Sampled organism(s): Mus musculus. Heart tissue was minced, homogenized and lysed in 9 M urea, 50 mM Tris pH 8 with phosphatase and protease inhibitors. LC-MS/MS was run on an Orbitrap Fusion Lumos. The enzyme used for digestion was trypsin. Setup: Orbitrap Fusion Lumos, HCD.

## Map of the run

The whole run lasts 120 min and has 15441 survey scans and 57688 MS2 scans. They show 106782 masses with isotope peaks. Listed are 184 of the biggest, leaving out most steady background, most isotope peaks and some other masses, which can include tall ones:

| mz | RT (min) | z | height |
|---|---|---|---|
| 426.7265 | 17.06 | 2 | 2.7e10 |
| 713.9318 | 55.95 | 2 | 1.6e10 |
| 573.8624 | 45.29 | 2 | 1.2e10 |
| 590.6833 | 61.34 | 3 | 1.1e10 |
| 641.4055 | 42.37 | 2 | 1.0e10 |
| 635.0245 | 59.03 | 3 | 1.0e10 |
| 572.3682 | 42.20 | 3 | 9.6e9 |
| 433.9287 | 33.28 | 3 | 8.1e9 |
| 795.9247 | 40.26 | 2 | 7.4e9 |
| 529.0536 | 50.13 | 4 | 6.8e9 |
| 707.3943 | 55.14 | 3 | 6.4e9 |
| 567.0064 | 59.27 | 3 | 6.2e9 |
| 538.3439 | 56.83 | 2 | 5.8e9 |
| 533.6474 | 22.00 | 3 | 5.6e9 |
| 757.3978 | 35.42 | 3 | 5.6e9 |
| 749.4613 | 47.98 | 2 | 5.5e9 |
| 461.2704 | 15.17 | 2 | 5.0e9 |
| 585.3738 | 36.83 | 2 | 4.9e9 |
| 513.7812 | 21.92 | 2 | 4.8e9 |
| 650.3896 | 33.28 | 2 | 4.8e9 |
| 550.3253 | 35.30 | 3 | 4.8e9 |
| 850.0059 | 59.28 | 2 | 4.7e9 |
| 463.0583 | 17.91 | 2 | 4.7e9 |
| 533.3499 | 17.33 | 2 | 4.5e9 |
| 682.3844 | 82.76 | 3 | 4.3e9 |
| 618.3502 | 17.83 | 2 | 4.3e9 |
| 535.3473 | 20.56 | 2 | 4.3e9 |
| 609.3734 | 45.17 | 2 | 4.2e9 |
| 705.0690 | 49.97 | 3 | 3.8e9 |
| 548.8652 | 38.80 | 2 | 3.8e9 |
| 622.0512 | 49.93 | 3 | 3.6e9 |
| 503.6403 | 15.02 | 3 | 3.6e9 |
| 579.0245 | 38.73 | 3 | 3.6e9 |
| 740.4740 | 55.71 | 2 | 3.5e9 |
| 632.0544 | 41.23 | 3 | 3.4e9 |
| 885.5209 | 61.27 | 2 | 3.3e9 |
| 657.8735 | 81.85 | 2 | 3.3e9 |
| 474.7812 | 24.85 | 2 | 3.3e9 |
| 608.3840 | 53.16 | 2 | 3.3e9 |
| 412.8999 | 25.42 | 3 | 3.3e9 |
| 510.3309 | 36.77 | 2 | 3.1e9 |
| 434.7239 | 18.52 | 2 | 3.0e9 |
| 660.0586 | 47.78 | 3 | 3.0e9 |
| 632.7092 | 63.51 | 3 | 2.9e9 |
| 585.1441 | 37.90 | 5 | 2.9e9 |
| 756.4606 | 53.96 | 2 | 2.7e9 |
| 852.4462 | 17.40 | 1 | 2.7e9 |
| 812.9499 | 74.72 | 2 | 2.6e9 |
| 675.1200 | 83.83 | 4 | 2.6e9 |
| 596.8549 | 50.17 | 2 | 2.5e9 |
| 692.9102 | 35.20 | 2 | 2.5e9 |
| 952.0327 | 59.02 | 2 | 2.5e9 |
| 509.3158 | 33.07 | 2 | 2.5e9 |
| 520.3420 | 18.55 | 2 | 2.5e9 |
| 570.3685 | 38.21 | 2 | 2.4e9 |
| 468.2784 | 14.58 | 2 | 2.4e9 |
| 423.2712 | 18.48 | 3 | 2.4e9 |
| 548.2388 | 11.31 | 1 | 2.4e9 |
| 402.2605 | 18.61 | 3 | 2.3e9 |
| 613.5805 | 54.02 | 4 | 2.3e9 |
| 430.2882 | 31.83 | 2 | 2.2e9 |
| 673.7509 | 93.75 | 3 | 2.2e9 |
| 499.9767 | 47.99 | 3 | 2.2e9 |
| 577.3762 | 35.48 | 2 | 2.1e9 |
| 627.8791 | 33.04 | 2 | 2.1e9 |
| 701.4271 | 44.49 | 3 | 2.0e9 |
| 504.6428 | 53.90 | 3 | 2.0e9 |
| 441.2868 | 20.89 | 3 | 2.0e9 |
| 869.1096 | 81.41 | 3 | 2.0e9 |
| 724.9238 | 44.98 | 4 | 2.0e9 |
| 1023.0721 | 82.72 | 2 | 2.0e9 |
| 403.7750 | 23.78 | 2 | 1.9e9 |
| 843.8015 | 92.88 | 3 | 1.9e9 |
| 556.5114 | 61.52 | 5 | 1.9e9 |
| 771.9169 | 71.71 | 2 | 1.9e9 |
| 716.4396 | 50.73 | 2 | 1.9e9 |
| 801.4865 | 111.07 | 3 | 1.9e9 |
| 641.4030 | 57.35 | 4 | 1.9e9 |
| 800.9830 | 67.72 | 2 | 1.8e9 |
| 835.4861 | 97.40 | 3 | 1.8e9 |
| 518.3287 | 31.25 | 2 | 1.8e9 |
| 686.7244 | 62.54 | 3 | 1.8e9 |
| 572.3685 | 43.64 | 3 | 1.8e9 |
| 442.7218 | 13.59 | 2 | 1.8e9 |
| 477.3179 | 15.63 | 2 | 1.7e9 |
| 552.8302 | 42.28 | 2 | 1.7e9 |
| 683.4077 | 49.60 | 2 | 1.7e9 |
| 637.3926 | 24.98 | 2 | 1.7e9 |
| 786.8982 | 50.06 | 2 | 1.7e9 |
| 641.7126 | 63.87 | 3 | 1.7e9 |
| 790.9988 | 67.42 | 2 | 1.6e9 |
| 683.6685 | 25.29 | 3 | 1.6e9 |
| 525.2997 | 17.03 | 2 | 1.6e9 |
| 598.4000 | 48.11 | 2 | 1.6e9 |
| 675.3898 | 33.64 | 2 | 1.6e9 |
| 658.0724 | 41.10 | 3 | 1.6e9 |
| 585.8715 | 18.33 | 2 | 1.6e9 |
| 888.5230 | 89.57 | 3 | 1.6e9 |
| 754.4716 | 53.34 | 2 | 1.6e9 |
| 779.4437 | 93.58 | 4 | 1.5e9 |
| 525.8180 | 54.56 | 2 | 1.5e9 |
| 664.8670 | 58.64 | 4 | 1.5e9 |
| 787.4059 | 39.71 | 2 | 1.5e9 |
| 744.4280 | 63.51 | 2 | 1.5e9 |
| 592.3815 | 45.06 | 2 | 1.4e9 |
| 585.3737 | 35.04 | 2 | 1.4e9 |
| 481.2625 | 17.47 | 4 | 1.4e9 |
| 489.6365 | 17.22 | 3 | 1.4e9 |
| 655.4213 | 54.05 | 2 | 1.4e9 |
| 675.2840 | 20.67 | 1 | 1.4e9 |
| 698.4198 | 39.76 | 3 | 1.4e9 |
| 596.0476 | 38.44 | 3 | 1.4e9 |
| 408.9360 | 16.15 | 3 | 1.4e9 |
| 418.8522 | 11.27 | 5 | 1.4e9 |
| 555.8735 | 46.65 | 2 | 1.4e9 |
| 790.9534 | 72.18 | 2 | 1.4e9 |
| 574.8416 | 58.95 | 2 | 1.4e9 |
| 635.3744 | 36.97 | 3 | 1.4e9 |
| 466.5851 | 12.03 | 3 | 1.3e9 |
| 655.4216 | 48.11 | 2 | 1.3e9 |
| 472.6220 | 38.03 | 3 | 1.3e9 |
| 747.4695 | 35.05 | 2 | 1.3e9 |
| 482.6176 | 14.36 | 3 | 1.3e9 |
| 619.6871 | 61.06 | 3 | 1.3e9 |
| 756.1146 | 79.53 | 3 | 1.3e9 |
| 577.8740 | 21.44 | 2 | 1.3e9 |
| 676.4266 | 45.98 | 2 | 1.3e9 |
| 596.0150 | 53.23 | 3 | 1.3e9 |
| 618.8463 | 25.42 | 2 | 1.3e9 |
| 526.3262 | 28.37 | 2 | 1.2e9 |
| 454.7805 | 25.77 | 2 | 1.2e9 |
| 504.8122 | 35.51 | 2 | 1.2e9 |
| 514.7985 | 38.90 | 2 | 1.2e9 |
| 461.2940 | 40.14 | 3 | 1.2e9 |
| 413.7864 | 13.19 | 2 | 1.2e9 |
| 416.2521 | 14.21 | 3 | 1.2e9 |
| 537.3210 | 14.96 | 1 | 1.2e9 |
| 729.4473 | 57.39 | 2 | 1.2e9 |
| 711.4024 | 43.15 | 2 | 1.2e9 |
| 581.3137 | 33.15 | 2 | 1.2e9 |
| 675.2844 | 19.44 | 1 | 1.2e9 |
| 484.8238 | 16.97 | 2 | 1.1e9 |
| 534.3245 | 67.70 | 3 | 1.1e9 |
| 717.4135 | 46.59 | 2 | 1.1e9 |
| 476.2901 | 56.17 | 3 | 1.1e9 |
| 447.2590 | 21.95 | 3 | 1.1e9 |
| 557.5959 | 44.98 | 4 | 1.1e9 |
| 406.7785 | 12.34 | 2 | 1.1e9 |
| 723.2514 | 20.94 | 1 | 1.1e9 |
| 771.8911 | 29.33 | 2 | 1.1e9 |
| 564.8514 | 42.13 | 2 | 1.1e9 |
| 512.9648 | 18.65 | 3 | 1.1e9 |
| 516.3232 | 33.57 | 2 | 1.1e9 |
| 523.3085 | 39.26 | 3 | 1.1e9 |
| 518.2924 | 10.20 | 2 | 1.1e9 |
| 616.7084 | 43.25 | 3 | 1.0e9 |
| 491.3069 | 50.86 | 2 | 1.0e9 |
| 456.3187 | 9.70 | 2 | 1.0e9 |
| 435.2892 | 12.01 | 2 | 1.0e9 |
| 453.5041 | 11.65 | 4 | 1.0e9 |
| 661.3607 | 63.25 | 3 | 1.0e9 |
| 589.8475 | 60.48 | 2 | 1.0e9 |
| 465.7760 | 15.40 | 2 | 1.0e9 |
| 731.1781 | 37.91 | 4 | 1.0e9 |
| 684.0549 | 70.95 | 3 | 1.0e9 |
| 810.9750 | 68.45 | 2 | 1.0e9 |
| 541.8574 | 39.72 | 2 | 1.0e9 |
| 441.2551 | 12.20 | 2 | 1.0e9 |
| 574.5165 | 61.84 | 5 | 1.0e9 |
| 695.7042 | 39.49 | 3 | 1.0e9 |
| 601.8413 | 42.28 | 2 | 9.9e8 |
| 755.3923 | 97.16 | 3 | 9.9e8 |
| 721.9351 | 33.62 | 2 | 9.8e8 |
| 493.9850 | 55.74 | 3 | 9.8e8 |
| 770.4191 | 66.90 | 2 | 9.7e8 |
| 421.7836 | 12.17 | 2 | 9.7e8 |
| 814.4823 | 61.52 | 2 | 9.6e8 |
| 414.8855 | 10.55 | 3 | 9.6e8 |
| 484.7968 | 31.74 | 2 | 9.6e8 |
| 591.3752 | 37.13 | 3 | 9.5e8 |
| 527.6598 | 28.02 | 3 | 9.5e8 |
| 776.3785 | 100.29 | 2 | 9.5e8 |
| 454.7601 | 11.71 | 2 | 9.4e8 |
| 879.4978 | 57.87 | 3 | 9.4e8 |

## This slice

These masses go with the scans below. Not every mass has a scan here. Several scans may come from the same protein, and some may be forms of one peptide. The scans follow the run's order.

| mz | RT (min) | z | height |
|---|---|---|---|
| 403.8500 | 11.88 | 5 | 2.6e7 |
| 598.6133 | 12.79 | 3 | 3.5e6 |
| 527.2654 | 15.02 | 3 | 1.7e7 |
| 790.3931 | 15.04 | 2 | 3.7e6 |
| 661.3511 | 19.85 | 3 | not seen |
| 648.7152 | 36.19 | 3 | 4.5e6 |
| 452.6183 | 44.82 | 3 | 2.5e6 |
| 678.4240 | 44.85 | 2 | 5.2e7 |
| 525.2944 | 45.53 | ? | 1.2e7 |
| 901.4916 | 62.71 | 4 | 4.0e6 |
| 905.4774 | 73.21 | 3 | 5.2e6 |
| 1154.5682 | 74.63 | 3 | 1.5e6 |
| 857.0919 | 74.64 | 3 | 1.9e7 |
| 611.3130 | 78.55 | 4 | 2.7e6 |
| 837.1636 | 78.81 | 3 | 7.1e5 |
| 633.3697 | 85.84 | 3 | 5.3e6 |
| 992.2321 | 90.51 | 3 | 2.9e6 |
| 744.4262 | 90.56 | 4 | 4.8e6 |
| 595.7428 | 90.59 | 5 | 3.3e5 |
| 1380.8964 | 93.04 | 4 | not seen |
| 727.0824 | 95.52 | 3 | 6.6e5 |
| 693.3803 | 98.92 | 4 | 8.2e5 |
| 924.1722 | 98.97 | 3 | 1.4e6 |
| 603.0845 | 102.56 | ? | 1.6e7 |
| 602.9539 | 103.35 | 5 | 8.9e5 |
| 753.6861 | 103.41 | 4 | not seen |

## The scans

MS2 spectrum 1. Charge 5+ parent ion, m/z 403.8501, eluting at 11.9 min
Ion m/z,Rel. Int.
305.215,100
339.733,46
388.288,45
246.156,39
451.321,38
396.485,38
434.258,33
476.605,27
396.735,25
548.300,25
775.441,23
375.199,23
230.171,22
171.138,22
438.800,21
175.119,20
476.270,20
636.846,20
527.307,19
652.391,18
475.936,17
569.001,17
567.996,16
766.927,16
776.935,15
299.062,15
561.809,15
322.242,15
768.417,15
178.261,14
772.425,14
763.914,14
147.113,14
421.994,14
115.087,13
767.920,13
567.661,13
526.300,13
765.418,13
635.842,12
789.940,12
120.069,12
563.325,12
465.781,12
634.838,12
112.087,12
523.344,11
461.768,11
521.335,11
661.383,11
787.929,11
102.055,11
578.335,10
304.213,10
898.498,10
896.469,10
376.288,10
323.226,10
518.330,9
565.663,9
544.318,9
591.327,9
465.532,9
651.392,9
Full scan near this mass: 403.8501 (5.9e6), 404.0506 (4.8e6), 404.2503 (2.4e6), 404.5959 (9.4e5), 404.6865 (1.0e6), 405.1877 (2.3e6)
Fragment ions: no assignments
Hits: no peptide assigned

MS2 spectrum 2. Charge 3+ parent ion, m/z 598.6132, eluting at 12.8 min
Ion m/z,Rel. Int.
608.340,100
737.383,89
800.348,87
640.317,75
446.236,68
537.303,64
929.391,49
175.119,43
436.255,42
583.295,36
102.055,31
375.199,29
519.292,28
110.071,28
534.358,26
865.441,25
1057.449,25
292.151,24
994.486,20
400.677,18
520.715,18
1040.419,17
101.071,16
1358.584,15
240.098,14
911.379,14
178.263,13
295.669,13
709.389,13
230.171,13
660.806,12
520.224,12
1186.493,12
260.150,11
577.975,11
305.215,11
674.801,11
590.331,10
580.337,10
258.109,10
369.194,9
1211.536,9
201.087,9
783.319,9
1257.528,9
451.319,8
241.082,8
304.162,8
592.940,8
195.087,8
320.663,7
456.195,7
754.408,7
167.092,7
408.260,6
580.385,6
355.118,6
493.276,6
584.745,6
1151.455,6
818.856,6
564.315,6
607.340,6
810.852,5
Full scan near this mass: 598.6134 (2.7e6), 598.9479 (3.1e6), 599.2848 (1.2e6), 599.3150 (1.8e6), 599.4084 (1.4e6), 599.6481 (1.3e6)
Fragment ions: 175.119 [y1 +R], 304.162 [y2 +E], 375.199 [y3 +A], 446.236 [y4 +A], 583.295 [y5 +H], 292.151 [y5(2+)], 640.317 [y6 +G], 320.663 [y6(2+)], 800.348 [y7 +C(cam)], 400.677 [y7(2+)], 929.391 [y8 +E], 1057.449 [y9 +Q], 1186.493 [y10 +E], 1257.528 [y11 +A], 1358.584 [y12 +T], 436.255 [b1 +(tmtpro)-M], 537.303 [b2 +T], 608.340 [b3 +A], 737.383 [b4 +E], 865.441 [b5 +Q], 994.486 [b6 +E], 1211.536 [b8 +C(cam)G], 674.801 [b9(2+) +H], 783.319 [y7-17], 911.379 [y8-18], 456.195 [y8-18(2+)], 1040.419 [y9-17], 520.224 [y9-18(2+)], 520.715 [y9-17(2+)], 584.745 [y10-18(2+)], 519.292 [b2-18], 590.331 [b3-18], 408.260 [a1], 709.389 [a4], 592.940 [precursor-17(3+)], 167.092 [int GH-28], 195.087 [int GH], 201.087 [int AE], 240.098 [int EQ-18], 258.109 [int EQ], 355.118 [int C(cam)GH], 101.071 [imm Q], 102.055 [imm E], 110.071 [imm H], 305.215 [cleaved tag]
Hits:
#1 (tmtpro)-MTAEQEC(cam)GHAAER (prob. 0.99)

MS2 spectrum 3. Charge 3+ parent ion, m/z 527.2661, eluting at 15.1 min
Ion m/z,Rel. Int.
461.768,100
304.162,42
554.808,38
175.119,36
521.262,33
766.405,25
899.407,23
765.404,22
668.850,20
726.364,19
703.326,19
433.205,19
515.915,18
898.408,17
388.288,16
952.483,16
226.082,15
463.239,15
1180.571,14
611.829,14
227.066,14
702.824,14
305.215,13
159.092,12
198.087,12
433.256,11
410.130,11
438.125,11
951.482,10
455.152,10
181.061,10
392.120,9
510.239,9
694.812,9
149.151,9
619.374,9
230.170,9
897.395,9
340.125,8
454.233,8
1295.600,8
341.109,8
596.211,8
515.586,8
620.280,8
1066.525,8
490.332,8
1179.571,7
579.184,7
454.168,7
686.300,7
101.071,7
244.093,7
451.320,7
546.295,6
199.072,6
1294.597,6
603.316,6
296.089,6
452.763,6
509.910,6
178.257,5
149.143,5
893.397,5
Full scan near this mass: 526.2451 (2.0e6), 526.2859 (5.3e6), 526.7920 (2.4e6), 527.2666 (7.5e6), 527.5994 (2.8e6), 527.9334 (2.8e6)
Fragment ions: 175.119 [y1 +R], 304.162 [y2 +E], 433.205 [y3 +E], 433.256 [y4(2+) +K(tmtpro)], 461.768 [y5(2+) +G], 554.808 [y6(2+) +W], 611.829 [y7(2+) +N], 668.850 [y8(2+) +N], 726.364 [y9(2+) +D], 244.093 [b2 +QD], 452.763 [y5-18(2+)], 546.295 [y6-17(2+)], 603.316 [y7-17(2+)], 226.082 [b2-18], 227.066 [b2-17], 340.125 [b3-18], 341.109 [b3-17], 454.168 [b4-18], 455.152 [b4-17], 101.071 [a1], 521.262 [precursor-18(3+)], 490.332 [int GK(tmtpro)], 619.374 [int GK(tmtpro)E], 159.092 [imm W], 305.215 [cleaved tag]
Hits:
#1 QDNNWGK(tmtpro)EER (prob. 0.99)

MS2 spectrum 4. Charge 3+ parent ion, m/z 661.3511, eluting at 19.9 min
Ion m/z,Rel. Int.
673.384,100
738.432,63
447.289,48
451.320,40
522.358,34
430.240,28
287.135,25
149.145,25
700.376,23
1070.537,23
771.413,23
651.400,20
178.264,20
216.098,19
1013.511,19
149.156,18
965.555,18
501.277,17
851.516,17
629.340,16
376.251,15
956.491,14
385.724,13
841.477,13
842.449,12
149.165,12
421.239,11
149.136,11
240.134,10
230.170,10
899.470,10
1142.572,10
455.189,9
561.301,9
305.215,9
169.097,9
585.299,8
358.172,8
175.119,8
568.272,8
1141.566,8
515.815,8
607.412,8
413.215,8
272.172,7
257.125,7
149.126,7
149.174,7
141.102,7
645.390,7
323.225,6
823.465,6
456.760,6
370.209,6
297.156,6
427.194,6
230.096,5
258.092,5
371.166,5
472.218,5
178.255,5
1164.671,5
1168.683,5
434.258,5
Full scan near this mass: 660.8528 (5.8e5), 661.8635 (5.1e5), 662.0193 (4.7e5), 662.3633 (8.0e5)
Fragment ions: 175.119 [y1 +R], 430.240 [y4 +PSA], 501.277 [y5 +A], 629.340 [y6 +Q], 700.376 [y7 +A], 771.413 [y8 +A], 842.449 [y9 +A], 899.470 [y10 +G], 956.491 [y11 +G], 1013.511 [y12 +G], 1070.537 [y13 +G], 1141.566 [y14 +A], 376.251 [b1 +(tmtpro)-A], 447.289 [b2 +A], 673.384 [b4 +PE], 841.477 [b6 +PA], 413.215 [y4-17], 823.465 [b6-18], 645.390 [a4], 141.102 [int AP-28], 169.097 [int AP], 240.134 [int PAA], 257.125 [int AAGG], 297.156 [int QAP], 305.215 [cleaved tag], 1142.572 [y14+i]
Hits:
#1 (tmtpro)-AAPEPAAGGGGAAAQAPSAR (prob. 0.99)

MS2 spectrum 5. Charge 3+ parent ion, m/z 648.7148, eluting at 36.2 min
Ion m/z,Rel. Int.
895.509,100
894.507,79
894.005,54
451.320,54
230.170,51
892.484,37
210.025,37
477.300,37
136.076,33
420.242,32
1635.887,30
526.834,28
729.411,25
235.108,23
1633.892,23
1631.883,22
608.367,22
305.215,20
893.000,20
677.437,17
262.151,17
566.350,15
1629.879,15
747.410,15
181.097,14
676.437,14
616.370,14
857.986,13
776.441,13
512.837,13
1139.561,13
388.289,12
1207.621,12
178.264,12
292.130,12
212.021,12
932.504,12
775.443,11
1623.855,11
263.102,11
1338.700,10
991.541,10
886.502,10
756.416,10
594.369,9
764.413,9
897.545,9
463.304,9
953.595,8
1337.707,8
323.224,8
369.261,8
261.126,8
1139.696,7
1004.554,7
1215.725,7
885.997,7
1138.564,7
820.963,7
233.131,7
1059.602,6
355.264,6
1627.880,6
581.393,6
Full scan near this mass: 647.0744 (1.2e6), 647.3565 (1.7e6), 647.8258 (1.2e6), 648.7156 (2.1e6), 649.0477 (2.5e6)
Fragment ions: 451.320 [y1 +K(tmtpro)], 566.350 [y2 +D], 729.411 [y3 +Y], 991.541 [y5 +VY], 1207.621 [y7 +SE], 369.261 [b1(2+) +(tmtpro)-K(tmtpro)], 953.595 [b3 +SE], 477.300 [b3(2+)], 526.834 [b4(2+) +V], 1215.725 [b5 +Y], 608.367 [b5(2+)], 747.410 [b7(2+) +YD], 136.076 [imm Y], 305.215 [cleaved tag]
Hits:
#1 (tmtpro)-K(tmtpro)SEVYYDK(tmtpro) (prob. 0.99)

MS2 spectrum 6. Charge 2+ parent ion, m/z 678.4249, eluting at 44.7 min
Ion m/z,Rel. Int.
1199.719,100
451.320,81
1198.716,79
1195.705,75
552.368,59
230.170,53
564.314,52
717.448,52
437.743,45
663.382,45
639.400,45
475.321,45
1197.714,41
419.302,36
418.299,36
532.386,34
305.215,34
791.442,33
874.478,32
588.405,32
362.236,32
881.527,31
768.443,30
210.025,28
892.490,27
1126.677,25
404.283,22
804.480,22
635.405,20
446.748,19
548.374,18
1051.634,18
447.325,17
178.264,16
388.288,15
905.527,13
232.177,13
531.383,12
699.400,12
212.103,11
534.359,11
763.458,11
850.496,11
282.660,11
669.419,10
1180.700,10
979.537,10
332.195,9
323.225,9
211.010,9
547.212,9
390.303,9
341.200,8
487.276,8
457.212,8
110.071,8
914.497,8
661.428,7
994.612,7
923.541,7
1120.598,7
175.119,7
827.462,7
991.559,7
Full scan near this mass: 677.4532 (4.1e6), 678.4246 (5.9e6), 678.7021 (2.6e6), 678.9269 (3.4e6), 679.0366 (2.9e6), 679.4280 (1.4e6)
Fragment ions: 451.320 [y1 +K(tmtpro)], 552.368 [y2 +T], 639.400 [y3 +S], 768.443 [y4 +E], 881.527 [y5 +L], 994.612 [y6 +I], 362.236 [b1 +(tmtpro)-G], 475.321 [b2 +I], 588.405 [b3 +L], 717.448 [b4 +E], 804.480 [b5 +S], 905.527 [b6 +T], 534.359 [y2-18], 447.325 [a2], 669.419 [precursor-18(2+)], 305.215 [cleaved tag]
Hits:
#1 (tmtpro)-GILESTK(tmtpro) (prob. 0.99)

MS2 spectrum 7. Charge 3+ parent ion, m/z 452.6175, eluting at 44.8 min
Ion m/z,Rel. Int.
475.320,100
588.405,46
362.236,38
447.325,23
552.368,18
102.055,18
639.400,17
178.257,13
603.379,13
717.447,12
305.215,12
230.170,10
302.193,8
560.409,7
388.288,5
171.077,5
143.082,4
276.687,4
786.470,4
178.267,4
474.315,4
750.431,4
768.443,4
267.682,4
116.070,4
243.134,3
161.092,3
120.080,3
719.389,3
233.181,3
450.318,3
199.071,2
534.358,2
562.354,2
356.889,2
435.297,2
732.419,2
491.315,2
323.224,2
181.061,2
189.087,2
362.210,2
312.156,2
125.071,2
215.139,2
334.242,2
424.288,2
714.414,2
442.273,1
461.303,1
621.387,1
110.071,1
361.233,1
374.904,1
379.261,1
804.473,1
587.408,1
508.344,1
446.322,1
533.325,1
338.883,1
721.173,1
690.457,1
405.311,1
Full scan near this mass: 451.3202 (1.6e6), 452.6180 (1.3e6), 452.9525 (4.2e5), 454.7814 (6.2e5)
Same neutral mass as scan 6, at another charge and at about the same time. Recurring here: scan 6's b1, b2, b3, b4, b5, y2, y3 and y4.
Fragment ions: 552.368 [y2 +TK(tmtpro)], 276.687 [y2(2+)], 639.400 [y3 +S], 768.443 [y4 +E], 362.236 [b1 +(tmtpro)-G], 475.320 [b2 +I], 588.405 [b3 +L], 717.447 [b4 +E], 804.473 [b5 +S], 534.358 [y2-18], 267.682 [y2-18(2+)], 621.387 [y3-18], 750.431 [y4-18], 786.470 [b5-18], 334.242 [a1], 447.325 [a2], 560.409 [a3], 161.092 [int ST-28], 171.077 [int ST-18], 189.087 [int ST], 215.139 [int LE-28], 243.134 [int LE], 102.055 [imm E], 305.215 [cleaved tag]
Hits:
#1 (tmtpro)-GILESTK(tmtpro) (prob. 0.95)

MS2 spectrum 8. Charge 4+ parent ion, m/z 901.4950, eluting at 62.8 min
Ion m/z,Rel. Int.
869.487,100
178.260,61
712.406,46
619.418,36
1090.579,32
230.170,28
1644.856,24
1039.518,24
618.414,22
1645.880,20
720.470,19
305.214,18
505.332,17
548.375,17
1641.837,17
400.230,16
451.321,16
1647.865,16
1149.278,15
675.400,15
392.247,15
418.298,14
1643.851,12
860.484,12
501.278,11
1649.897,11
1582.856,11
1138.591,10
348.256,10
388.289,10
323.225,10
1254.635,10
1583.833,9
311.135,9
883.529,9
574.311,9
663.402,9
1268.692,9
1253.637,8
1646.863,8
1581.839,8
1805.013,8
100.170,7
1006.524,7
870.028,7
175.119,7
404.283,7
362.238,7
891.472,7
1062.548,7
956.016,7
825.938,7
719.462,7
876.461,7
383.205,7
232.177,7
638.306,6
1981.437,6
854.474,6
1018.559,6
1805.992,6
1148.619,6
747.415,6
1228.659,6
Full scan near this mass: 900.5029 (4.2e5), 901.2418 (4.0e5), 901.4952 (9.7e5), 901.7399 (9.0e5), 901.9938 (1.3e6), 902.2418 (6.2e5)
Fragment ions: 175.119 [y1 +R], 400.230 [y4 +PGA], 501.278 [y5 +T], 747.415 [y7 +FV], 1039.518 [y9 +YE], 1138.591 [y10 +V], 854.474 [y12(2+) +HK(tmtpro)], 1805.013 [y13 +P], 1090.579 [y16(2+) +PYD], 1062.548 [y23(3+)], 418.298 [b1 +(tmtpro)-L], 675.400 [b4 +AAD], 712.406 [b8(2+)], 383.205 [y4-17], 891.472 [b11-17(2+)], 305.214 [cleaved tag]
Hits:
#1 (tmtpro)-LAADNSK(tmtpro)DPYDPHK(tmtpro)VYEFVTPGAR (prob. 0.99)

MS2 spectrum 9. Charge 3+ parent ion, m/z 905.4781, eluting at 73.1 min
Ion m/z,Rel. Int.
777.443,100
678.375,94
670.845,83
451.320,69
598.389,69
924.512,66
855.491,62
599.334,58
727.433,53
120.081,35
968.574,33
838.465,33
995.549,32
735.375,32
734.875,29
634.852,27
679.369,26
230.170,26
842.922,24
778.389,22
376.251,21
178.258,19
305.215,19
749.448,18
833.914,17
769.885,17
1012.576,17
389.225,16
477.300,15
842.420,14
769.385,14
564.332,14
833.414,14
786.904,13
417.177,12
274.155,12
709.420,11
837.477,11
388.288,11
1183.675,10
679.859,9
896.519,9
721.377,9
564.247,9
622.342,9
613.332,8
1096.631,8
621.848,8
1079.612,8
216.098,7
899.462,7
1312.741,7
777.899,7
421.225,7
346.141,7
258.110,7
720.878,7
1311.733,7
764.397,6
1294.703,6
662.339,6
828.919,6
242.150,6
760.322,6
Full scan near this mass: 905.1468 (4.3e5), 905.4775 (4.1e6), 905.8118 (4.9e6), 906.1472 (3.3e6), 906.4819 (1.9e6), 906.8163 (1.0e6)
Fragment ions: no assignments
Hits: none found

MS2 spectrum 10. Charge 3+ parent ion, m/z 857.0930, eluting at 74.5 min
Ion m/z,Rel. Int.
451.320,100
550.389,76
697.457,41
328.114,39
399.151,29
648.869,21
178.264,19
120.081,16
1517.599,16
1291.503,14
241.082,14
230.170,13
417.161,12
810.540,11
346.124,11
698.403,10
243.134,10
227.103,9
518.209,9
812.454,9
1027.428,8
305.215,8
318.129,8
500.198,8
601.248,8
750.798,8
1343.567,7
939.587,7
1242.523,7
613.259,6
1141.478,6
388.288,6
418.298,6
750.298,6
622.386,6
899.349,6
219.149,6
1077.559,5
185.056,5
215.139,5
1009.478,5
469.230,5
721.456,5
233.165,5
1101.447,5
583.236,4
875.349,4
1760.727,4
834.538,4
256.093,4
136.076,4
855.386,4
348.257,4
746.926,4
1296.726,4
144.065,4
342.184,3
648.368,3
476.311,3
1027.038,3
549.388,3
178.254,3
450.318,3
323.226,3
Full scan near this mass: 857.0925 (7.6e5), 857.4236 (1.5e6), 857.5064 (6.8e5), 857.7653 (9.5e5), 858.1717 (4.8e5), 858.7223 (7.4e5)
Fragment ions: 451.320 [y1 +K(tmtpro)], 550.389 [y2 +V], 697.457 [y3 +F], 810.540 [y4 +L], 939.587 [y5 +E], 144.065 [b1 +(ac)-T], 346.124 [b3 +DS], 417.161 [b4 +A], 518.209 [b5 +T], 1291.503 [b12], 1517.599 [b14 +PE], 241.082 [b2-18], 328.114 [b3-18], 399.151 [b4-18], 500.198 [b5-18], 601.248 [b6-18], 750.298 [b14-18(2+)], 318.129 [a3], 215.139 [int EI-28], 227.103 [int PE], 243.134 [int EI], 469.230 [int PEIE], 120.081 [imm F], 305.215 [cleaved tag], 750.798 [b14-18(2+)+i]
Hits:
#1 (ac)-TDSATTNGDDRDPEIELFVK(tmtpro) (prob. 0.99)
Probably mixed in: (tmtpro)-VK(tmtpro)DTEDVPMILVGNK(tmtpro), charge 3, m/z 857.51; its peaks: 622.386 [y3], 721.456 [y4], 834.538 [y5], 1296.726 [b6]

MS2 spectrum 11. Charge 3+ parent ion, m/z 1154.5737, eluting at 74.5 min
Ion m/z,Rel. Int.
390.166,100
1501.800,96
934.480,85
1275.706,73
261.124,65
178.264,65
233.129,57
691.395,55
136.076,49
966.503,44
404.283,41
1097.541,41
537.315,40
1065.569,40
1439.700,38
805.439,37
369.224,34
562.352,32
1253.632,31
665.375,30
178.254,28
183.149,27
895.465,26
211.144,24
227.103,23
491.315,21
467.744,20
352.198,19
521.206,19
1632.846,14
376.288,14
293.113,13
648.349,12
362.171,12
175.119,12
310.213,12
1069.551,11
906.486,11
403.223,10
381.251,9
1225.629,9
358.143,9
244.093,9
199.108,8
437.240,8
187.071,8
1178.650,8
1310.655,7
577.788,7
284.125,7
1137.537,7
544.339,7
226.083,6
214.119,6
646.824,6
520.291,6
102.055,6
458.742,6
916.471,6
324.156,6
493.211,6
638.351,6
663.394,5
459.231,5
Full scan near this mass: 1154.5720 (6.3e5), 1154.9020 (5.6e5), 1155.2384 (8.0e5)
Fragment ions: no assignments
Hits: unknown
Seems to contain ions of: (tmtpro)-VSAENEYGVGEPYEMPEPIVATEQPAPPR, charge 3, m/z 1154.24; its peaks: 175.119 [y1], 369.224 [y3], 491.315 [b2], 537.315 [y5], 562.352 [b3], 665.375 [y6], 691.395 [b4], 805.439 [b5], 895.465 [y8], 934.480 [b6], 966.503 [y9], 1065.569 [y10], 1097.541 [b7], 1178.650 [y11], 1253.632 [b9], 1275.706 [y12], 1310.655 [b10], 1439.700 [b11], 1501.800 [y14], 1632.846 [y15]

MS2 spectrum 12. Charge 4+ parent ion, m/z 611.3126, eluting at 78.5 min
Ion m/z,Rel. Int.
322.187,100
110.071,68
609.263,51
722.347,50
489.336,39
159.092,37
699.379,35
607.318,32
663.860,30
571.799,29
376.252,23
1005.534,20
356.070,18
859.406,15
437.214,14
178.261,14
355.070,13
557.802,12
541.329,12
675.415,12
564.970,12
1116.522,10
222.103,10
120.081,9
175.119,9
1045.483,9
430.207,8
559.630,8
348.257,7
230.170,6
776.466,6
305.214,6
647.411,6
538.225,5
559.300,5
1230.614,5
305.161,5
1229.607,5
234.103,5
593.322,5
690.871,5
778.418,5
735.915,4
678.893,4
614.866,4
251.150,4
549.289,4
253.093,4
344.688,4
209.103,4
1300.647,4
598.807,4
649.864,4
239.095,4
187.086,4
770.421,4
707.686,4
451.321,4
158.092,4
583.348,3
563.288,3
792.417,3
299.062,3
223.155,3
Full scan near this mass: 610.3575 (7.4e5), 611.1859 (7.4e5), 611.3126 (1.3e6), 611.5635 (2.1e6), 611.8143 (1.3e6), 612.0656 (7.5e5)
Fragment ions: 175.119 [y1 +R], 322.187 [y2 +F], 437.214 [y3 +D], 609.263 [y5 +GD], 722.347 [y6 +L], 859.406 [y7 +H], 430.207 [y7(2+)], 1045.483 [y8 +W], 1116.522 [y9 +A], 1229.607 [y10 +L], 1300.647 [y11 +A], 376.252 [b1 +(tmtpro)-A], 489.336 [b2 +L], 675.415 [b3 +W], 776.466 [b4 +T], 1005.534 [b6 +ND], 571.799 [b7(2+) +H], 607.318 [b8(2+) +A], 663.860 [b9(2+) +L], 699.379 [b10(2+) +A], 792.417 [b11(2+) +W], 707.686 [b16(3+)], 158.092 [y1-17], 305.161 [y2-17], 563.288 [b7-17(2+)], 598.807 [b8-17(2+)], 690.871 [b10-17(2+)], 348.257 [a1], 209.103 [int HA], 223.155 [int HL-28], 251.150 [int HL], 253.093 [int DH], 110.071 [imm H], 120.081 [imm F], 159.092 [imm W], 305.214 [cleaved tag], 1230.614 [y10+i]
Hits:
#1 (tmtpro)-ALWTNDHALAWHLGDDFR (prob. 0.99)

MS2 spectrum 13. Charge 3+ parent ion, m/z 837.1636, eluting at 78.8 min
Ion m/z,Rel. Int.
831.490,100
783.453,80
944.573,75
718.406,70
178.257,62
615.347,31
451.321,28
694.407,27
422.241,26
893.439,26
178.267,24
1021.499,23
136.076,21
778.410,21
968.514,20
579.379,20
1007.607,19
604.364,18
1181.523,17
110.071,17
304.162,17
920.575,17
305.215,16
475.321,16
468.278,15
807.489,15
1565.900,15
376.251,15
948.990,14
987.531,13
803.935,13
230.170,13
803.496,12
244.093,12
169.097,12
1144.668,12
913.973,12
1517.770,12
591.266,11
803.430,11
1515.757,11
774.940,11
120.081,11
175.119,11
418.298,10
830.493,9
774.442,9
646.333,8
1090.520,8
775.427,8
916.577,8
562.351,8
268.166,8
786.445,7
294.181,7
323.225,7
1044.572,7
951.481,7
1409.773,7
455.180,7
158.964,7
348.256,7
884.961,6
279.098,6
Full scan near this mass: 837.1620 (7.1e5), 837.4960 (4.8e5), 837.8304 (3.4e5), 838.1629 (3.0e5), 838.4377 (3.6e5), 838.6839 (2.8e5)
Fragment ions: 451.321 [y1 +K(tmtpro)], 579.379 [y2 +Q], 694.407 [y3 +D], 807.489 [y4 +L], 920.575 [y5 +L], 1007.607 [y6 +S], 1144.668 [y7 +H], 1565.900 [y11], 783.453 [y11(2+)], 376.251 [b1 +(tmtpro)-A], 475.321 [b2 +V], 604.364 [b3 +E], 718.406 [b4 +N], 831.490 [b5 +L], 944.573 [b6 +I], 562.351 [y2-17], 774.442 [y11-18(2+)], 774.940 [y11-17(2+)], 786.445 [b12-18(2+)], 348.256 [a1], 803.496 [a5], 916.577 [a6], 244.093 [int EN], 294.181 [int PPV], 422.241 [int PPVQ], 646.333 [int PPVQHS], 110.071 [imm H], 305.215 [cleaved tag]
Hits:
#1 (tmtpro)-AVENLIPPVQHSLLDQK(tmtpro) (prob. 0.99)

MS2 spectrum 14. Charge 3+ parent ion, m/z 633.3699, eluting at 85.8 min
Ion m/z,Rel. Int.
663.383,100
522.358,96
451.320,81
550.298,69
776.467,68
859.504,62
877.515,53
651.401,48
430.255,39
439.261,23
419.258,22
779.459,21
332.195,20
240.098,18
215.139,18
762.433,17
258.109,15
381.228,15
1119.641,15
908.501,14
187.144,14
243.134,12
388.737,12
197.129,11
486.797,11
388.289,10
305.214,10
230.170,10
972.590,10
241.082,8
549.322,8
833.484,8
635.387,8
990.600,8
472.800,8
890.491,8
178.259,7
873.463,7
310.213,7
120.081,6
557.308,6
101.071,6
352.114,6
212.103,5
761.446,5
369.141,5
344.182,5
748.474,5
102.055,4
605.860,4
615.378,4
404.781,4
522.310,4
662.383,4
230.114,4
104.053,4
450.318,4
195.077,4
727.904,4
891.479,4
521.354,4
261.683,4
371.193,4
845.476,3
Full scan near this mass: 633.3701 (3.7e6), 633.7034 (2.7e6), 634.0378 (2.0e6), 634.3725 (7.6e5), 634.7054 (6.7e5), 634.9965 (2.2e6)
Fragment ions: 451.320 [y1 +K(tmtpro)], 522.358 [y2 +A], 261.683 [y2(2+)], 651.401 [y3 +E], 779.459 [y4 +Q], 908.501 [y5 +E], 419.258 [b1 +(tmtpro)-N], 550.298 [b2 +M], 663.383 [b3 +L], 776.467 [b4 +L], 877.515 [b5 +T], 990.600 [b6 +L], 1119.641 [b7 +E], 761.446 [y4-18], 762.433 [y4-17], 381.228 [y4-18(2+)], 890.491 [y5-18], 891.479 [y5-17], 859.504 [b5-18], 972.590 [b6-18], 635.387 [a3], 748.474 [a4], 187.144 [int LT-28], 197.129 [int LT-18], 215.139 [int LT], 230.114 [int EQ-28], 240.098 [int EQ-18], 243.134 [int LE], 258.109 [int EQ], 344.182 [int TLE], 371.193 [int LEQ], 101.071 [imm Q], 102.055 [imm E], 104.053 [imm M], 305.214 [cleaved tag]
Hits:
#1 (tmtpro)-NMLLTLEQEAK(tmtpro) (prob. 0.99)

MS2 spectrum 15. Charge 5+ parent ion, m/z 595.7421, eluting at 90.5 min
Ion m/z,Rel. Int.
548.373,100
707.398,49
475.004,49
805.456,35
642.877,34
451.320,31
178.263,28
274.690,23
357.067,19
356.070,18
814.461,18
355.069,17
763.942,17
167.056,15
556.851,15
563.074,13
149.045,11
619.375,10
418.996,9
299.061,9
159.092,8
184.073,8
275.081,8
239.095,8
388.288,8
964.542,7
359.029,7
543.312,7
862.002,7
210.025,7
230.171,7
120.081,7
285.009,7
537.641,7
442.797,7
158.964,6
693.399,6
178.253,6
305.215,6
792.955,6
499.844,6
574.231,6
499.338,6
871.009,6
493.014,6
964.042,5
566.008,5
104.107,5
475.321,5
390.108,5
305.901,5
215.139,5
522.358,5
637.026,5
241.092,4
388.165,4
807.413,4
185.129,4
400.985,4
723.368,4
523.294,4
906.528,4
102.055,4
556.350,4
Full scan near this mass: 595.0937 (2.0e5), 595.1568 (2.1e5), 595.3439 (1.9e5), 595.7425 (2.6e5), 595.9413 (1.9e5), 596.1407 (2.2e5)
Fragment ions: 451.320 [y1 +K(tmtpro)], 548.373 [y2 +P], 274.690 [y2(2+)], 442.797 [b2(2+) +(tmtpro)-K(tmtpro)F], 499.338 [b3(2+) +L], 556.851 [b4(2+) +D], 642.877 [b6(2+) +GD], 707.398 [b7(2+) +E], 763.942 [b8(2+) +L], 814.461 [b9(2+) +T], 871.009 [b10(2+) +L], 906.528 [b11(2+) +A], 964.042 [b12(2+) +D], 805.456 [b9-18(2+)], 862.002 [b10-18(2+)], 185.129 [int LA], 215.139 [int LT], 275.081 [int C(cam)N], 388.165 [int C(cam)NL], 390.108 [int DC(cam)N], 102.055 [imm E], 120.081 [imm F], 305.215 [cleaved tag], 499.844 [b3(2+)+i], 964.542 [b12(2+)+i]
Hits:
#1 (tmtpro)-K(tmtpro)FLDGDELTLADC(cam)NLLPK(tmtpro) (prob. 0.99)

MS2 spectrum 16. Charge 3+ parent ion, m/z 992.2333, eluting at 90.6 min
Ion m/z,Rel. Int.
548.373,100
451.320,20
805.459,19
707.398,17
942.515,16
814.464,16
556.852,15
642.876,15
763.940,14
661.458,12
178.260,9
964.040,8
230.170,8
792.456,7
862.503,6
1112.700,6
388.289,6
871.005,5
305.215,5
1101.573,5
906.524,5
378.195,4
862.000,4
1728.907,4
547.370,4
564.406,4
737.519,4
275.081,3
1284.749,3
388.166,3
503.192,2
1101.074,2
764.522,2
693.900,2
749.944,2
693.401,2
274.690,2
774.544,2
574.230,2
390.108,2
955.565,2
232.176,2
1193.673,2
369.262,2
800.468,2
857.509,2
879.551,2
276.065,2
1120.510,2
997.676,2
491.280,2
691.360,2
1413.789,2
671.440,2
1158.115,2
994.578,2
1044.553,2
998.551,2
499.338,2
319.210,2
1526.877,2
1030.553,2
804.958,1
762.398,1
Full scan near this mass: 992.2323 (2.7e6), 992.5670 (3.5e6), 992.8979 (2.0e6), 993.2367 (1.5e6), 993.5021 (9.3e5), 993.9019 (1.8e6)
Same neutral mass as scan 15, at another charge and at about the same time. Recurring here: that scan's b8(2+), b9(2+), b10(2+), b11(2+), b12(2+), y1, y2 and y2(2+).
Fragment ions: 451.320 [y1 +K(tmtpro)], 548.373 [y2 +P], 274.690 [y2(2+)], 661.458 [y3 +L], 774.544 [y4 +L], 737.519 [b1 +(tmtpro)-K(tmtpro)], 369.262 [b1(2+)], 997.676 [b3 +FL], 499.338 [b3(2+)], 1112.700 [b4 +D], 556.852 [b4(2+)], 1284.749 [b6 +GD], 642.876 [b6(2+)], 1413.789 [b7 +E], 707.398 [b7(2+)], 1526.877 [b8 +L], 763.940 [b8(2+)], 814.464 [b9(2+) +T], 871.005 [b10(2+) +L], 906.524 [b11(2+) +A], 964.040 [b12(2+) +D], 1101.074 [b14(2+) +C(cam)N], 805.459 [b9-18(2+)], 862.000 [b10-18(2+)], 275.081 [int C(cam)N], 276.065 [int DC(cam)], 388.166 [int C(cam)NL], 390.108 [int DC(cam)N], 503.192 [int DC(cam)NL], 305.215 [cleaved tag], 862.503 [b10-18(2+)+i], 1101.573 [b14(2+)+i]
Hits:
#1 (tmtpro)-K(tmtpro)FLDGDELTLADC(cam)NLLPK(tmtpro) (prob. 0.99)

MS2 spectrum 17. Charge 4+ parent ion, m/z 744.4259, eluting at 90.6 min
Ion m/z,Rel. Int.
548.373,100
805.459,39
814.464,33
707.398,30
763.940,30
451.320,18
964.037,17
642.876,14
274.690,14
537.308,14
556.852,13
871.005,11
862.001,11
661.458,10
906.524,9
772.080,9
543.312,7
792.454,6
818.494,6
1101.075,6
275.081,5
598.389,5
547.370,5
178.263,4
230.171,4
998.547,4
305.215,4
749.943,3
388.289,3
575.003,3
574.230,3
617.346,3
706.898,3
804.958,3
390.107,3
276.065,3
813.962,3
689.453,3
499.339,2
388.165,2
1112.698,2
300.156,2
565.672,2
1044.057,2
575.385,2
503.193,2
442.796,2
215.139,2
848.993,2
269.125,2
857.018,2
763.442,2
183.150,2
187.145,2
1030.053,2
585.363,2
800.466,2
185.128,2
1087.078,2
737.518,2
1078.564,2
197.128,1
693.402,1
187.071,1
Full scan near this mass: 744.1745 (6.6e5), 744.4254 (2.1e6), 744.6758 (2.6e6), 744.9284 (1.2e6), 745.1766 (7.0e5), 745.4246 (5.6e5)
Same neutral mass as scan 15, at another charge and at about the same time. Recurring here: scan 15's b8(2+), b9(2+), b10(2+), b11(2+), b12(2+), y1, y2 and y2(2+).
Fragment ions: 451.320 [y1 +K(tmtpro)], 548.373 [y2 +P], 274.690 [y2(2+)], 661.458 [y3 +L], 737.518 [b1 +(tmtpro)-K(tmtpro)], 442.796 [b2(2+) +F], 499.339 [b3(2+) +L], 1112.698 [b4 +D], 556.852 [b4(2+)], 585.363 [b5(2+) +G], 642.876 [b6(2+) +D], 707.398 [b7(2+) +E], 763.940 [b8(2+) +L], 814.464 [b9(2+) +T], 871.005 [b10(2+) +L], 906.524 [b11(2+) +A], 964.037 [b12(2+) +D], 1044.057 [b13(2+) +C(cam)], 1101.075 [b14(2+) +N], 805.459 [b9-18(2+)], 862.001 [b10-18(2+)], 185.128 [int LA], 187.071 [int AD], 187.145 [int LT-28], 197.128 [int LT-18], 215.139 [int LT], 275.081 [int C(cam)N], 276.065 [int DC(cam)], 300.156 [int LAD], 388.165 [int C(cam)NL], 390.107 [int DC(cam)N], 503.193 [int DC(cam)NL], 305.215 [cleaved tag]
Hits:
#1 (tmtpro)-K(tmtpro)FLDGDELTLADC(cam)NLLPK(tmtpro) (prob. 0.99)

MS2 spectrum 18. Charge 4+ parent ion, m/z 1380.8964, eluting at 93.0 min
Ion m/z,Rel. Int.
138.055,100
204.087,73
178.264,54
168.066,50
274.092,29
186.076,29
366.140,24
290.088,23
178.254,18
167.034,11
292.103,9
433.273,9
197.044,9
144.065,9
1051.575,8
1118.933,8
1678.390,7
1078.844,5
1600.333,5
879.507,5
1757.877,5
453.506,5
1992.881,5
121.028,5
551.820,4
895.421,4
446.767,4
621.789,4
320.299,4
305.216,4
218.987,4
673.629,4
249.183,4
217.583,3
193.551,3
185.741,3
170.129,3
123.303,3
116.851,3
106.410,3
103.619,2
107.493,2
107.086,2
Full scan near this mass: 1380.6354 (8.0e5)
Fragment ions: no assignments
Hits: no peptide assigned

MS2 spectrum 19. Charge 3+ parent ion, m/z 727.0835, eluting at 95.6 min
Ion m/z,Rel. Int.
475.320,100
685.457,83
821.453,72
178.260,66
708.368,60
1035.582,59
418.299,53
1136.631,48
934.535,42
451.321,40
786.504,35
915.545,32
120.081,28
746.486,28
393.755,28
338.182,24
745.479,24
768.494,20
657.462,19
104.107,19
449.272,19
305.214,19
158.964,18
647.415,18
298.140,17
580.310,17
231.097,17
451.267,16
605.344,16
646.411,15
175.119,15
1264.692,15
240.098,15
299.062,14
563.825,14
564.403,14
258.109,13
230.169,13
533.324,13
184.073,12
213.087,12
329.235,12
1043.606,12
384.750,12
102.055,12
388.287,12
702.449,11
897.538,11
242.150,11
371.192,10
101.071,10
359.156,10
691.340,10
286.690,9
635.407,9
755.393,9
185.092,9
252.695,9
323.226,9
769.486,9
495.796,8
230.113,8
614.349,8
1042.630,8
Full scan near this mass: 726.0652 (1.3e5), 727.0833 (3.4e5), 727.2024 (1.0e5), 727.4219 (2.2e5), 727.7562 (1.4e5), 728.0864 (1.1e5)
Fragment ions: 175.119 [y1 +R], 338.182 [y2 +Y], 451.267 [y3 +I], 580.310 [y4 +E], 708.368 [y5 +Q], 821.453 [y6 +L], 934.535 [y7 +L], 1035.582 [y8 +T], 1136.631 [y9 +T], 1264.692 [y10 +Q], 418.299 [b1 +(tmtpro)-I], 475.320 [b2 +G], 685.457 [b4 +PI], 786.504 [b5 +T], 915.545 [b6 +E], 1043.606 [b7 +Q], 691.340 [y5-17], 768.494 [b5-18], 897.538 [b6-18], 657.462 [a4], 213.087 [int TE-18], 230.113 [int QT], 231.097 [int TE], 240.098 [int EQ-18], 242.150 [int LQ], 258.109 [int EQ], 359.156 [int TEQ], 371.192 [int LQE], 101.071 [imm Q], 102.055 [imm E], 305.214 [cleaved tag]
Hits:
#1 (tmtpro)-IGPITEQTTLLQEIYR (prob. 0.99)

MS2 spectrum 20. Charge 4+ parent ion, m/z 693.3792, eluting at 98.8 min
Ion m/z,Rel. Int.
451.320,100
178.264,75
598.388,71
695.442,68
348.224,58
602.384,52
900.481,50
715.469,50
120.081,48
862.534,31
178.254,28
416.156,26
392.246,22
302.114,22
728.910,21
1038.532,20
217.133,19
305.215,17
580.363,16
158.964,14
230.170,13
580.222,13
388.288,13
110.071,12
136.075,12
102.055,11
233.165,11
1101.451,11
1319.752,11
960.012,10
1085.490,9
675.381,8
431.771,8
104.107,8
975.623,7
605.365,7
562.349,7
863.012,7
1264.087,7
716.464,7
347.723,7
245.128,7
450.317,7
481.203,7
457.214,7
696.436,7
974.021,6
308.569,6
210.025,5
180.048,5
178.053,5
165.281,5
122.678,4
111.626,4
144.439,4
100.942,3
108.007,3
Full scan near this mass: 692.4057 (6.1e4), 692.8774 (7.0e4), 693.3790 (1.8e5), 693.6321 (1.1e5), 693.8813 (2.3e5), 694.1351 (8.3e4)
Fragment ions: 451.320 [y1 +K(tmtpro)], 598.388 [y2 +F], 695.442 [y3 +P], 348.224 [y3(2+)], 392.246 [b1 +(tmtpro)-S], 602.384 [b3 +PI], 715.469 [b4 +I], 862.534 [b5 +F], 975.623 [b6 +I], 1319.752 [b10], 728.910 [b11(2+) +H], 900.481 [b14(2+) +IDD], 974.021 [b15(2+) +F], 1038.532 [b16(2+) +E], 217.133 [int PF-28], 245.128 [int PF], 481.203 [int HIDD], 102.055 [imm E], 110.071 [imm H], 120.081 [imm F], 305.215 [cleaved tag]
Hits:
#1 (tmtpro)-SPIIFIGTGEHIDDFEPFK(tmtpro) (prob. 0.99)

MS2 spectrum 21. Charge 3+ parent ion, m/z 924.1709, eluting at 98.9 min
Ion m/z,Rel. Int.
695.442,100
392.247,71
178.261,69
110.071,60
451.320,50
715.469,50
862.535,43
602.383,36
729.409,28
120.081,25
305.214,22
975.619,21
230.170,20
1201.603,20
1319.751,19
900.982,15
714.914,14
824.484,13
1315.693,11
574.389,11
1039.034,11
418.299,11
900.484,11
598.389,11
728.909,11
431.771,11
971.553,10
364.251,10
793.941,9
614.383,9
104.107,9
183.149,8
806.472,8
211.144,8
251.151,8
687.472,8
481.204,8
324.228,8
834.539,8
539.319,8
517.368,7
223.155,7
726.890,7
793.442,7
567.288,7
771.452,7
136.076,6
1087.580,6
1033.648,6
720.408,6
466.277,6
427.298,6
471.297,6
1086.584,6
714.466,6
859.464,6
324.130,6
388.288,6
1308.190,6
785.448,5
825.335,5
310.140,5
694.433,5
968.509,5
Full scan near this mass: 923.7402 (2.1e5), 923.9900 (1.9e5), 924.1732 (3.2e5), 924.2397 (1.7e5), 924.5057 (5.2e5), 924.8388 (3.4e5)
The same neutral mass as scan 20, at another charge and at about the same time. Recurring here: scan 20's b5, b6, b10, b11(2+), b14(2+), y1, y2 and y3.
Fragment ions: 451.320 [y1 +K(tmtpro)], 598.389 [y2 +F], 695.442 [y3 +P], 824.484 [y4 +E], 971.553 [y5 +F], 1086.584 [y6 +D], 1201.603 [y7 +D], 392.247 [b1 +(tmtpro)-S], 602.383 [b3 +PI], 715.469 [b4 +I], 862.535 [b5 +F], 975.619 [b6 +I], 1319.751 [b10], 728.909 [b11(2+) +H], 785.448 [b12(2+) +I], 900.484 [b14(2+) +DD], 806.472 [y4-18], 364.251 [a1], 574.389 [a3], 687.472 [a4], 834.539 [a5], 183.149 [int PI-28], 211.144 [int PI], 223.155 [int HI-28], 251.151 [int HI], 324.130 [int GEH], 324.228 [int PII], 471.297 [int PIIF], 481.204 [int HIDD], 110.071 [imm H], 120.081 [imm F], 305.214 [cleaved tag], 900.982 [b14(2+)+i], 1087.580 [y6+i]
Hits:
#1 (tmtpro)-SPIIFIGTGEHIDDFEPFK(tmtpro) (prob. 0.99)

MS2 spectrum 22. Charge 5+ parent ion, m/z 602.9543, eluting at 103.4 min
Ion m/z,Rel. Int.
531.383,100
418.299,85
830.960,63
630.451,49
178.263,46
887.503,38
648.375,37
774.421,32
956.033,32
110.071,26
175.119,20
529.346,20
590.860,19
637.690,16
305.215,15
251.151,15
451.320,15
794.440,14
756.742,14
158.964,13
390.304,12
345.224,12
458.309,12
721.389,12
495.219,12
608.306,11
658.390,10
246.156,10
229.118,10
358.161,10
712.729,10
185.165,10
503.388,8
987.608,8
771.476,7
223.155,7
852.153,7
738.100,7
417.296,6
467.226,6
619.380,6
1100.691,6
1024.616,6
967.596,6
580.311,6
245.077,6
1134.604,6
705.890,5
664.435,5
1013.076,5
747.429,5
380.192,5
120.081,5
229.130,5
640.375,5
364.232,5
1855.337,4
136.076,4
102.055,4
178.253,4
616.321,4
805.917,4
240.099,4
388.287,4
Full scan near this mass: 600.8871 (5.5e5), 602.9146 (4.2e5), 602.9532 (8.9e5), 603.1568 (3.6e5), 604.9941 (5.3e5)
Fragment ions: 175.119 [y1 +R], 246.156 [y2 +A], 345.224 [y3 +V], 458.309 [y4 +L], 529.346 [y5 +A], 658.390 [y6 +E], 771.476 [y7 +L], 967.596 [y9 +PV], 1024.616 [y10 +G], 590.860 [y11(2+) +R], 648.375 [y12(2+) +D], 705.890 [y13(2+) +D], 774.421 [y14(2+) +H], 830.960 [y15(2+) +L], 887.503 [y16(2+) +L], 956.033 [y17(2+) +H], 637.690 [y17(3+)], 1134.604 [y20(2+) +DEI], 756.742 [y20(3+)], 794.440 [y21(3+) +L], 418.299 [b1 +(tmtpro)-L], 531.383 [b2 +I], 630.451 [b3 +V], 987.608 [b6 +LDE], 1100.691 [b7 +I], 619.380 [b8(2+) +H], 747.429 [b17(3+)], 229.130 [y2-17], 640.375 [y6-18], 390.304 [a1], 503.388 [a2], 223.155 [int IH-28], 229.118 [int LD], 245.077 [int DE], 251.151 [int IH], 358.161 [int LDE], 364.232 [int IHL], 380.192 [int EIH], 495.219 [int DEIH], 102.055 [imm E], 110.071 [imm H], 305.215 [cleaved tag]
Hits:
#1 (tmtpro)-LIVLDEIHLLHDDRGPVLEALVAR (prob. 0.99)

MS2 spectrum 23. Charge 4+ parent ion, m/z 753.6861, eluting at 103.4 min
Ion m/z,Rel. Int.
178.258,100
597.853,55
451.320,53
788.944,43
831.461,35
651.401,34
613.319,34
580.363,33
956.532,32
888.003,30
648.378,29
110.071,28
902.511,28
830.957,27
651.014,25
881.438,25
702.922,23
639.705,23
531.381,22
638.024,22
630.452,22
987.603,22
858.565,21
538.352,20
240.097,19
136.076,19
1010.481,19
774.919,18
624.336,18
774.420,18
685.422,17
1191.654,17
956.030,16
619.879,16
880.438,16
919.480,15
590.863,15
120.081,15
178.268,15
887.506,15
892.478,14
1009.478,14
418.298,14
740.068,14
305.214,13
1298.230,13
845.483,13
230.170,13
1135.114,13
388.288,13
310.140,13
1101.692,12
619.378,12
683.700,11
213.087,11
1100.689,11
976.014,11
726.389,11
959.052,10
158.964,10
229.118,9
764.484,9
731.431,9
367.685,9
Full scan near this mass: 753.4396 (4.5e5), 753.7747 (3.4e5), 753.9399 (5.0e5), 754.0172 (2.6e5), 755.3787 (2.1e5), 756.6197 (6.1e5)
Fragment ions: no assignments
Hits: unknown

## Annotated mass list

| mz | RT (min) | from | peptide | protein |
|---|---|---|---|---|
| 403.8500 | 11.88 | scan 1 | unassigned | - |
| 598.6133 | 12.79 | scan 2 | (tmtpro)-MTAEQEC(cam)GHAAER | Mrpl57 |
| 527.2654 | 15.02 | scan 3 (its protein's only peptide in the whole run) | QDNNWGK(tmtpro)EER | Lgals3 (rests on one peptide) |
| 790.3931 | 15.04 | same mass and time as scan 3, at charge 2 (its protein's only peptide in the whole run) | QDNNWGK(tmtpro)EER | Lgals3 (rests on one peptide) |
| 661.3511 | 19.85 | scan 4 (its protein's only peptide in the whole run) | (tmtpro)-AAPEPAAGGGGAAAQAPSAR | Crls1 (rests on one peptide) |
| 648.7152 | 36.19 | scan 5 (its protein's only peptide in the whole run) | (tmtpro)-K(tmtpro)SEVYYDK(tmtpro) | Hsd11b1 (rests on one peptide) |
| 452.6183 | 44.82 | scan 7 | (tmtpro)-GILESTK(tmtpro) | Naxd |
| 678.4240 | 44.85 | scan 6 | (tmtpro)-GILESTK(tmtpro) | Naxd |
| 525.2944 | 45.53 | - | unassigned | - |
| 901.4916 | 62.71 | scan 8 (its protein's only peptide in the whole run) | (tmtpro)-LAADNSK(tmtpro)DPYDPHK(tmtpro)VYEFVTPGAR | Irf3 (rests on one peptide) |
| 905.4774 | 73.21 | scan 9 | unassigned | - |
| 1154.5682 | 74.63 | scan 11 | unassigned | - |
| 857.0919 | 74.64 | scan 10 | (ac)-TDSATTNGDDRDPEIELFVK(tmtpro) | Clic5 |
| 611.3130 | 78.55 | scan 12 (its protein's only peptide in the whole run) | (tmtpro)-ALWTNDHALAWHLGDDFR | Susd2 (rests on one peptide) |
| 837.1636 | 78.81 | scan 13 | (tmtpro)-AVENLIPPVQHSLLDQK(tmtpro) | Wdr7 |
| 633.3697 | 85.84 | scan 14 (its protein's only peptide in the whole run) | (tmtpro)-NMLLTLEQEAK(tmtpro) | Mrpl47 (rests on one peptide) |
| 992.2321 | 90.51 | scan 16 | (tmtpro)-K(tmtpro)FLDGDELTLADC(cam)NLLPK(tmtpro) | Clic5 (or a close relative) |
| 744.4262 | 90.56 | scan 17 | (tmtpro)-K(tmtpro)FLDGDELTLADC(cam)NLLPK(tmtpro) | Clic5 (or a close relative) |
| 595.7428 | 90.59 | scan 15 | (tmtpro)-K(tmtpro)FLDGDELTLADC(cam)NLLPK(tmtpro) | Clic5 (or a close relative) |
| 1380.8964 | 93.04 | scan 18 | unassigned | - |
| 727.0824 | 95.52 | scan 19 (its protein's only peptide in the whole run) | (tmtpro)-IGPITEQTTLLQEIYR | Adgrl4 (rests on one peptide) |
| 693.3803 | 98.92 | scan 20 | (tmtpro)-SPIIFIGTGEHIDDFEPFK(tmtpro) | Srp54 |
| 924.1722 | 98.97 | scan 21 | (tmtpro)-SPIIFIGTGEHIDDFEPFK(tmtpro) | Srp54 |
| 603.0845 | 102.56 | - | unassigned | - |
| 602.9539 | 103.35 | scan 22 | (tmtpro)-LIVLDEIHLLHDDRGPVLEALVAR | Snrnp200 |
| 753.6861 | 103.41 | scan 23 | unassigned | - |

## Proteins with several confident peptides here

- Scans 10, 15, 16 and 17: 2 peptides of Chloride intracellular channel protein 5 (Clic5, Q8BXK9). These scans cover residues 2-21 and 174-191 of its 251 residues. 1 of the peptides could also come from a close relative.